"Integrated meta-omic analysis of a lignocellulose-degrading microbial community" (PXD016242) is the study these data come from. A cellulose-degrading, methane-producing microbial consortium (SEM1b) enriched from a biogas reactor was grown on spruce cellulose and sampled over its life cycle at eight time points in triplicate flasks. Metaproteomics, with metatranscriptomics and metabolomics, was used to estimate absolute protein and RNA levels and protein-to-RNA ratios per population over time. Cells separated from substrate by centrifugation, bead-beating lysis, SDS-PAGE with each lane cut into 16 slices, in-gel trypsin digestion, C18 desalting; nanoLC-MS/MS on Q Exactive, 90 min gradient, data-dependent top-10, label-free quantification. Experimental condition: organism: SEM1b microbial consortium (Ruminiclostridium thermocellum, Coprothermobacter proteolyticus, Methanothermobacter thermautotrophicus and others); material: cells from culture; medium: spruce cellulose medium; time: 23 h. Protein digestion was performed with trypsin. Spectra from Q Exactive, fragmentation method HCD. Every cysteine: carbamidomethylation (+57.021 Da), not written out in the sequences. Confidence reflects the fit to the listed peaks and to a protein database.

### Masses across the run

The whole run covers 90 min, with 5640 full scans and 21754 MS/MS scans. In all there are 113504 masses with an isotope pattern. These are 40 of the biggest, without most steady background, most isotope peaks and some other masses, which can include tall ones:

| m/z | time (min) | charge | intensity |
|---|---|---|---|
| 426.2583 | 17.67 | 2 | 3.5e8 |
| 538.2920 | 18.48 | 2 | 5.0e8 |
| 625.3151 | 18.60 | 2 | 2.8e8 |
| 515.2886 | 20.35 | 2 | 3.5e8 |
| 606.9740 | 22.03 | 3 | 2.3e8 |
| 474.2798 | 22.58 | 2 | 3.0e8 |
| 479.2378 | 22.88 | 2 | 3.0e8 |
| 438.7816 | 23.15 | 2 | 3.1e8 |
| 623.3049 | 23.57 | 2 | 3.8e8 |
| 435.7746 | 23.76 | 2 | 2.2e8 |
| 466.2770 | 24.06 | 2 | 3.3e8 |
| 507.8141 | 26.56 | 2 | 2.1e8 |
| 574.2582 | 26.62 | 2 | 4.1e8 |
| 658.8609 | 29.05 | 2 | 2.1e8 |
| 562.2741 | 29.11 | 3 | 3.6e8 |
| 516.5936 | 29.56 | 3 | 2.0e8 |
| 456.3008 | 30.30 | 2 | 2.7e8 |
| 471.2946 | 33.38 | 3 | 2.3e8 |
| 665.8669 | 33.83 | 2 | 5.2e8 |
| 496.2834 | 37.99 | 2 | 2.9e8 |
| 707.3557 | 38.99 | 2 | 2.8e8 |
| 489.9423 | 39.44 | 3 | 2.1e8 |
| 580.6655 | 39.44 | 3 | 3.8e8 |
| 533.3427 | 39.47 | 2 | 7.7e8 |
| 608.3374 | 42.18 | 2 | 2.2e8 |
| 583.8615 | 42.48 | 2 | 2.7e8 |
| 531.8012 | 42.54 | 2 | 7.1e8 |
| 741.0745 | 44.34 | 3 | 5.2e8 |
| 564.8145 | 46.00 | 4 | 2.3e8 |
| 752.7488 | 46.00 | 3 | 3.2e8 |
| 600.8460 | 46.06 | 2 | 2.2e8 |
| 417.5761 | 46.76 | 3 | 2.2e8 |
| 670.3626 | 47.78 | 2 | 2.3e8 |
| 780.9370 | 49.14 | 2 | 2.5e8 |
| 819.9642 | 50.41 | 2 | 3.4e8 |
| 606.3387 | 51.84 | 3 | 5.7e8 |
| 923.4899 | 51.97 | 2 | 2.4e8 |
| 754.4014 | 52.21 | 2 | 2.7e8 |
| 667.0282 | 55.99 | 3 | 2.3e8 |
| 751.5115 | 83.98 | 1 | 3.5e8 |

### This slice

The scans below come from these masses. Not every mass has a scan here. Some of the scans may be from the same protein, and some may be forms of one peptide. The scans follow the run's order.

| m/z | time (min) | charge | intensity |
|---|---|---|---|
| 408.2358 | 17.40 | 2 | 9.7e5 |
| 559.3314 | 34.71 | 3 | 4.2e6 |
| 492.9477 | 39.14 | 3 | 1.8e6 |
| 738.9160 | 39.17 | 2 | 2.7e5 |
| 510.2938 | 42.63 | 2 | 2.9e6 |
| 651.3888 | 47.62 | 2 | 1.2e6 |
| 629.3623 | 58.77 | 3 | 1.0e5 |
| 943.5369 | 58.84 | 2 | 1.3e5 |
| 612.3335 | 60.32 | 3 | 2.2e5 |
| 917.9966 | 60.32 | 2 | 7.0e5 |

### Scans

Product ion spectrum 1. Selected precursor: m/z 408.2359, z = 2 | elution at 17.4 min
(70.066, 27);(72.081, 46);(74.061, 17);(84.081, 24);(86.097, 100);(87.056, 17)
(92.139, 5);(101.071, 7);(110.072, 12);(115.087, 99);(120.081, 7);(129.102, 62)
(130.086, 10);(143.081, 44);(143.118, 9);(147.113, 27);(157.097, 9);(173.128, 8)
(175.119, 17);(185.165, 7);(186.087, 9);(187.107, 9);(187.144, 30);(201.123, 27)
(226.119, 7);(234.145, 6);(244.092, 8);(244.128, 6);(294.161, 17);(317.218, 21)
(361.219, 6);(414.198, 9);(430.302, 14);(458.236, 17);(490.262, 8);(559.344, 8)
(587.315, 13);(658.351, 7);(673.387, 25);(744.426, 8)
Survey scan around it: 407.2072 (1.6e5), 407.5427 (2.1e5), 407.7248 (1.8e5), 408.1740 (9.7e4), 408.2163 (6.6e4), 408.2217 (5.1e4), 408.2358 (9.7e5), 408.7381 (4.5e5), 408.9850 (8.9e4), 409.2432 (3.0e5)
Interpreted peaks:
mz,ion
147.113,y1 +K
317.218,y3 +GI
430.302,y4 +L
559.344,y5 +E
673.387,y6 +N
744.426,y7 +A
143.081,b2 +AA
129.102,y1-H2O
130.086,y1-NH3
115.087,a2
186.087,internal-AN
244.092,internal-NE
414.198,internal-NELG
84.081,imm. K-NH3
86.097,imm. L/I
87.056,imm. N
Top hit: AANELGIK
ID confidence: secure
Close rivals: none

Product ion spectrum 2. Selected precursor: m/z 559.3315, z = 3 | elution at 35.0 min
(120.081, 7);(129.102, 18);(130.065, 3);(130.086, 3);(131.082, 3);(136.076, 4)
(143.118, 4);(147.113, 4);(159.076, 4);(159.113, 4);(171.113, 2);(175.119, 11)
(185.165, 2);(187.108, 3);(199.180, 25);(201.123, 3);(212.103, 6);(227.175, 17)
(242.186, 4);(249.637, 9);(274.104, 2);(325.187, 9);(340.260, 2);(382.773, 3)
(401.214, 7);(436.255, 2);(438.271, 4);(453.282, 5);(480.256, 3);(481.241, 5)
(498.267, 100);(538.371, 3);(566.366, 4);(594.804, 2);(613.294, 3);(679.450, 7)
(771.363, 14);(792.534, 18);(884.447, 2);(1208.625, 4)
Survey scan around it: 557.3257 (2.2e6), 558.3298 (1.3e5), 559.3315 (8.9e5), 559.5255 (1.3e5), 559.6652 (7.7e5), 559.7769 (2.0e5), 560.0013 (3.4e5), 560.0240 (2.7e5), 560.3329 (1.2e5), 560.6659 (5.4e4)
Interpreted peaks:
mz,ion
175.119,y1 +R
401.214,y3 +PE
498.267,y4 +P
249.637,y4²⁺
613.294,y5 +D
771.363,y7 +SA
884.447,y8 +L
1208.625,y11 +PNL
227.175,b2 +IL
340.260,b3 +L
679.450,b6 +KPN
792.534,b7 +L
480.256,y4-H2O
481.241,y4-NH3
199.180,a2
131.082,internal-SA-CO
159.076,internal-SA
201.123,internal-LS
212.103,internal-PN
242.186,internal-LK
274.104,internal-SAD
325.187,internal-PNL
438.271,internal-PNLL
453.282,internal-LKPN
Top hit: ILLKPNLLSADPPER
ID confidence: secure
Close rivals: none

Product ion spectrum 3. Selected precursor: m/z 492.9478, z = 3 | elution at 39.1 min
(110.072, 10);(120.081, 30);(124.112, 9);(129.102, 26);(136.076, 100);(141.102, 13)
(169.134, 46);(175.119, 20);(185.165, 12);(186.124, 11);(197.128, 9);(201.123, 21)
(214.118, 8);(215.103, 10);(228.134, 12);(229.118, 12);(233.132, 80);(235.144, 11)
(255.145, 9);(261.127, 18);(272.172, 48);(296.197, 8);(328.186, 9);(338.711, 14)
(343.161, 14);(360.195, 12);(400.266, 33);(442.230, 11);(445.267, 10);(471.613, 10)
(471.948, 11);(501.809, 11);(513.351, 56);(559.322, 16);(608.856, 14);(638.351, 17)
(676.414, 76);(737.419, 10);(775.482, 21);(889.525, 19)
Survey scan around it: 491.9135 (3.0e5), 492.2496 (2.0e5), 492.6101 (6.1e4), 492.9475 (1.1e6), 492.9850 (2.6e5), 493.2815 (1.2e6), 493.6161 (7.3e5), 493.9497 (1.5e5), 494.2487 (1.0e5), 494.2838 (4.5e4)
Interpreted peaks:
mz,ion
175.119,y1 +R
272.172,y2 +P
400.266,y3 +K
513.351,y4 +L
676.414,y5 +Y
338.711,y5²⁺
775.482,y6 +V
889.525,y7 +N
445.267,y7²⁺
501.809,y8²⁺ +L
559.322,y9²⁺ +D
608.856,y10²⁺ +V
261.127,b2 +M(+15.99)L
360.195,b3 +V
255.145,y2-NH3
197.128,b2-CH4SO
296.197,b3-CH4SO
638.351,b6-CH4SO
737.419,b7-CH4SO
233.132,a2
471.613,prec-CH4SO³⁺
186.124,internal-NV-CO
201.123,internal-DL-CO
214.118,internal-NV
215.103,internal-VD
228.134,internal-LN
229.118,internal-DL
328.186,internal-LVD
343.161,internal-DLN
442.230,internal-VDLN
136.076,imm. Y
471.948,prec-CH4SO³⁺ 13C
Top hit: M(+15.99)LVDLNVYLKPR
ID confidence: secure
Close rivals: none

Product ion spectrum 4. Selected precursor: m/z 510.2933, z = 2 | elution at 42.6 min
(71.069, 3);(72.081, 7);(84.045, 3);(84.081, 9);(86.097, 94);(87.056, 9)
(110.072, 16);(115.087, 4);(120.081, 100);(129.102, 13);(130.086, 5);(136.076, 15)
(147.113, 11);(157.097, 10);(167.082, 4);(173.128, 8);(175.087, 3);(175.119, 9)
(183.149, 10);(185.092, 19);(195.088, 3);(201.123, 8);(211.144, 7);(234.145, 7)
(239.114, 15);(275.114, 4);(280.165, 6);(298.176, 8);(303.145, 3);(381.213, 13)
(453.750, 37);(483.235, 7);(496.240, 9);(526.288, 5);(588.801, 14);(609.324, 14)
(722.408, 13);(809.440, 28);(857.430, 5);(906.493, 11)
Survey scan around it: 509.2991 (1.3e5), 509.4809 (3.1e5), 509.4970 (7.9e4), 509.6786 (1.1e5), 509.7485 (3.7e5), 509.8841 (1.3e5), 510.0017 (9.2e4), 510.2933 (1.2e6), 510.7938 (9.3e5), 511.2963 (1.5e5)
Interpreted peaks:
mz,ion
147.113,y1 +K
234.145,y2 +S
381.213,y3 +F
496.240,y4 +D
609.324,y5 +I
722.408,y6 +I
809.440,y7 +S
906.493,y8 +P
453.750,y8²⁺
211.144,b2 +IP
298.176,b3 +S
129.102,y1-H2O
130.086,y1-NH3
280.165,b3-H2O
183.149,a2
157.097,internal-PS-CO
167.082,internal-PS-H2O
173.128,internal-SI-CO
185.092,internal-PS
201.123,internal-SI
526.288,internal-PSIID
84.081,imm. K-NH3
86.097,imm. L/I
120.081,imm. F
Top hit: IPSIIDFSK
ID confidence: secure
Close rivals: none

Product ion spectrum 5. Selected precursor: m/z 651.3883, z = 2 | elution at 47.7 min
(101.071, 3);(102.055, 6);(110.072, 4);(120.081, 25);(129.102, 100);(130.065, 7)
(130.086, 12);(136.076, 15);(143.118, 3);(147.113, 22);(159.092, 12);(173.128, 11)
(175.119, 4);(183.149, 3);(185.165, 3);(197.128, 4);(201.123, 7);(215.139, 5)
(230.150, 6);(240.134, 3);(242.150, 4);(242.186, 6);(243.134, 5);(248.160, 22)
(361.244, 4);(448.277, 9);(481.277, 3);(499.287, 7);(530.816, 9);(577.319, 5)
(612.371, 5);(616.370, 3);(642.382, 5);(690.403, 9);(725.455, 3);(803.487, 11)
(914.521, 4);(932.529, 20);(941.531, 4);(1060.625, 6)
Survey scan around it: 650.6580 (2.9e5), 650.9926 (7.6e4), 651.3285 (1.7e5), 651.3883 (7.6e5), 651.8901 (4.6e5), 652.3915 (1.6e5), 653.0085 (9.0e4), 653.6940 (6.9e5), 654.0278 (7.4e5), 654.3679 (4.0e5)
Interpreted peaks:
mz,ion
147.113,y1 +K
361.244,y3 +TL
690.403,y6 +TDI
803.487,y7 +I
481.277,y9²⁺ +AS
499.287,b6
612.371,b7 +I
941.531,b10 +TDI
129.102,y1-H2O
130.086,y1-NH3
242.186,y2-H2O
642.382,prec-H2O²⁺
Top hit: ILGGASITDITLK
ID confidence: favoured
Close rivals: none

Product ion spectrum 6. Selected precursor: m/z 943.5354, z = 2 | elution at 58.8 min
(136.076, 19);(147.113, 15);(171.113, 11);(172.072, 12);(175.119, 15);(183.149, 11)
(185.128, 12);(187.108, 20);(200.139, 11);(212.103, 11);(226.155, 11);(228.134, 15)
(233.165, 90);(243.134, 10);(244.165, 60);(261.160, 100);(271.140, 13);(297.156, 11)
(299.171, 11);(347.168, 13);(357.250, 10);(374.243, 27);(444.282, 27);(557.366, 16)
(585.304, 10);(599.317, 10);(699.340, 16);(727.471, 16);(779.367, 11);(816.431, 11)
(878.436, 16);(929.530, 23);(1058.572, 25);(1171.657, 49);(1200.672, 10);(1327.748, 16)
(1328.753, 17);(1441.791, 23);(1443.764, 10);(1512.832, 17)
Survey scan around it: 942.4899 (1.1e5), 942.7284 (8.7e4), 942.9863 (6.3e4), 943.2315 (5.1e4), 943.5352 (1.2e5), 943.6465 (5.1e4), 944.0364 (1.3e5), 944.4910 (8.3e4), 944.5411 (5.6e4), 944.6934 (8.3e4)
Interpreted peaks:
mz,ion
147.113,y1 +K
244.165,y2 +P
357.250,y3 +L
444.282,y4 +S
557.366,y5 +I
727.471,y7 +GI
929.530,y9 +SD
1058.572,y10 +E
1171.657,y11 +L
1327.748,y13 +GV
1441.791,y14 +N
1512.832,y15 +A
261.160,b2 +FI
374.243,b3 +I
226.155,y2-H2O
599.317,b6-NH3
233.165,a2
171.113,internal-GI
172.072,internal-NG
185.128,internal-IA
243.134,internal-LE
271.140,internal-NGV
299.171,internal-IAN
1328.753,y13 13C
Top hit: FIIANGVLESDGIISLPK
ID confidence: secure
Close rivals: none

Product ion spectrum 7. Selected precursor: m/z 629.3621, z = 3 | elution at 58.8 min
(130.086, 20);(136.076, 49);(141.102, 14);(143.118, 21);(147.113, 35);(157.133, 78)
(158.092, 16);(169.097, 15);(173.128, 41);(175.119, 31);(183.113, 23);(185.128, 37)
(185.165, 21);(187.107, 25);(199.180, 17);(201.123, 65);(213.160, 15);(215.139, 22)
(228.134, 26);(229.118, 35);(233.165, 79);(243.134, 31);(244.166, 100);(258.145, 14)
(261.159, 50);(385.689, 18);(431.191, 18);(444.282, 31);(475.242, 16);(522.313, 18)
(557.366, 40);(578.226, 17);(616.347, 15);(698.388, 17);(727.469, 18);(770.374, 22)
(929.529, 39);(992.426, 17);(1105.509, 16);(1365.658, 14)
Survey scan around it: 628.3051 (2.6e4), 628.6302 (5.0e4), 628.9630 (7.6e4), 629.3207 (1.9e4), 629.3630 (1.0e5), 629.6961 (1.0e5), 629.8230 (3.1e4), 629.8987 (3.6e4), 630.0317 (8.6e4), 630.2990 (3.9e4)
The same neutral mass as scan 6, in a different charge state and at about the same time. Shared peaks include scan 6's b2, y1, y2, y4, y5, y7 and y9.
Interpreted peaks:
mz,ion
147.113,y1 +K
244.166,y2 +P
444.282,y4 +SL
557.366,y5 +I
727.469,y7 +GI
929.529,y9 +SD
261.159,b2 +FI
616.347,b6
130.086,y1-NH3
698.388,b7-NH3
233.165,a2
Top hit: FIIANGVLESDGIISLPK
ID confidence: probable
Close rivals: none
Further peaks fit a co-eluting peptide: AILDLADGEHLFILCDELYHR, 4+, precursor 629.07. Ions: y1 175.119, b2 185.128, y3 475.242, y7 992.426, y8 1105.509, y10 1365.658

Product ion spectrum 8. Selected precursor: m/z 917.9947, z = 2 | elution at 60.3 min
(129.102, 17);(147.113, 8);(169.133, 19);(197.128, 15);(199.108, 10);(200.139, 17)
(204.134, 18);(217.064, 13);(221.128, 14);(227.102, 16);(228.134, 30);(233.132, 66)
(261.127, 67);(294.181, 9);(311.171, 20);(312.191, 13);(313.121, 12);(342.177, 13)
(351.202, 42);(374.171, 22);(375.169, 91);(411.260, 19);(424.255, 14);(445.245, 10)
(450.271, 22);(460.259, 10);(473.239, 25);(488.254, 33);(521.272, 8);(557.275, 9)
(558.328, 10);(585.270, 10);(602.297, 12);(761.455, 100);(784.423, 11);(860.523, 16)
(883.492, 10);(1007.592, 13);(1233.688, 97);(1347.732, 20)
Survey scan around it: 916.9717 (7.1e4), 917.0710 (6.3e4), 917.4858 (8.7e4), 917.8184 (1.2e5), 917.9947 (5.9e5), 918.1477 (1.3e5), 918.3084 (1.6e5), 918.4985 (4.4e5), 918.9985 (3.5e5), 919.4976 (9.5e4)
Interpreted peaks:
mz,ion
147.113,y1 +K
204.134,y2 +G
351.202,y3 +F
450.271,y4 +V
761.455,y7 +PTI
860.523,y8 +V
1007.592,y9 +F
1233.688,y11 +PE
1347.732,y12 +N
261.127,b2 +M(+15.99)I
375.169,b3 +N
488.254,b4 +L
602.297,b5 +N
129.102,y1-H2O
197.128,b2-CH4SO
311.171,b3-CH4SO
424.255,b4-CH4SO
585.270,b5-NH3
233.132,a2
460.259,a4
199.108,internal-PT
200.139,internal-IN-CO
227.102,internal-PE
228.134,internal-IN
294.181,internal-PTI-H2O
312.191,internal-PTI
342.177,internal-NLN
374.171,internal-PEF
411.260,internal-VPTI
445.245,internal-FVPT
473.239,internal-PEFV
558.328,internal-PTIVF
Top hit: M(+15.99)INLNPEFVPTIVFGK
ID confidence: secure
Close rivals: none

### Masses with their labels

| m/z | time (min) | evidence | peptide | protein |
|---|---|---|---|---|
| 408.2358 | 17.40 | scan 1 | AANELGIK | 4Fe-4S ferredoxin-type domain-containing protein (A3DEM5) |
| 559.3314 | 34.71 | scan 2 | ILLKPNLLSADPPER | 4Fe-4S ferredoxin-type domain-containing protein (A3DEM5) |
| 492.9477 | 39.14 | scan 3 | M(+15.99)LVDLNVYLKPR | 4Fe-4S ferredoxin-type domain-containing protein (A3DEM5) |
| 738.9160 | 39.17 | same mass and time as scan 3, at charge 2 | M(+15.99)LVDLNVYLKPR | 4Fe-4S ferredoxin-type domain-containing protein (A3DEM5) |
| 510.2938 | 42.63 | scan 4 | IPSIIDFSK | 4Fe-4S ferredoxin-type domain-containing protein (A3DEM5) |
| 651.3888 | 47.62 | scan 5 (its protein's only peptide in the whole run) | ILGGASITDITLK (uncertain) | DNA repair protein RecN (A3DDM0), if the peptide is right (rests on one peptide) |
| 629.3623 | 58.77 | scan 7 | FIIANGVLESDGIISLPK | 4Fe-4S ferredoxin-type domain-containing protein (A3DEM5) |
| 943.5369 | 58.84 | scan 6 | FIIANGVLESDGIISLPK | 4Fe-4S ferredoxin-type domain-containing protein (A3DEM5) |
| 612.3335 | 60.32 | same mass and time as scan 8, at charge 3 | M(+15.99)INLNPEFVPTIVFGK | 4Fe-4S ferredoxin-type domain-containing protein (A3DEM5) |
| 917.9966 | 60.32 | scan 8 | M(+15.99)INLNPEFVPTIVFGK | 4Fe-4S ferredoxin-type domain-containing protein (A3DEM5) |

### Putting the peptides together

- Scans 1, 2, 3, 4, 6, 7 and 8: 6 peptides of 4Fe-4S ferredoxin-type domain-containing protein (Cthe_1172, A3DEM5, Acetivibrio thermocellus). These scans cover residues 41-55, 102-109, 130-147, 179-199 and 241-256 of its 382 residues.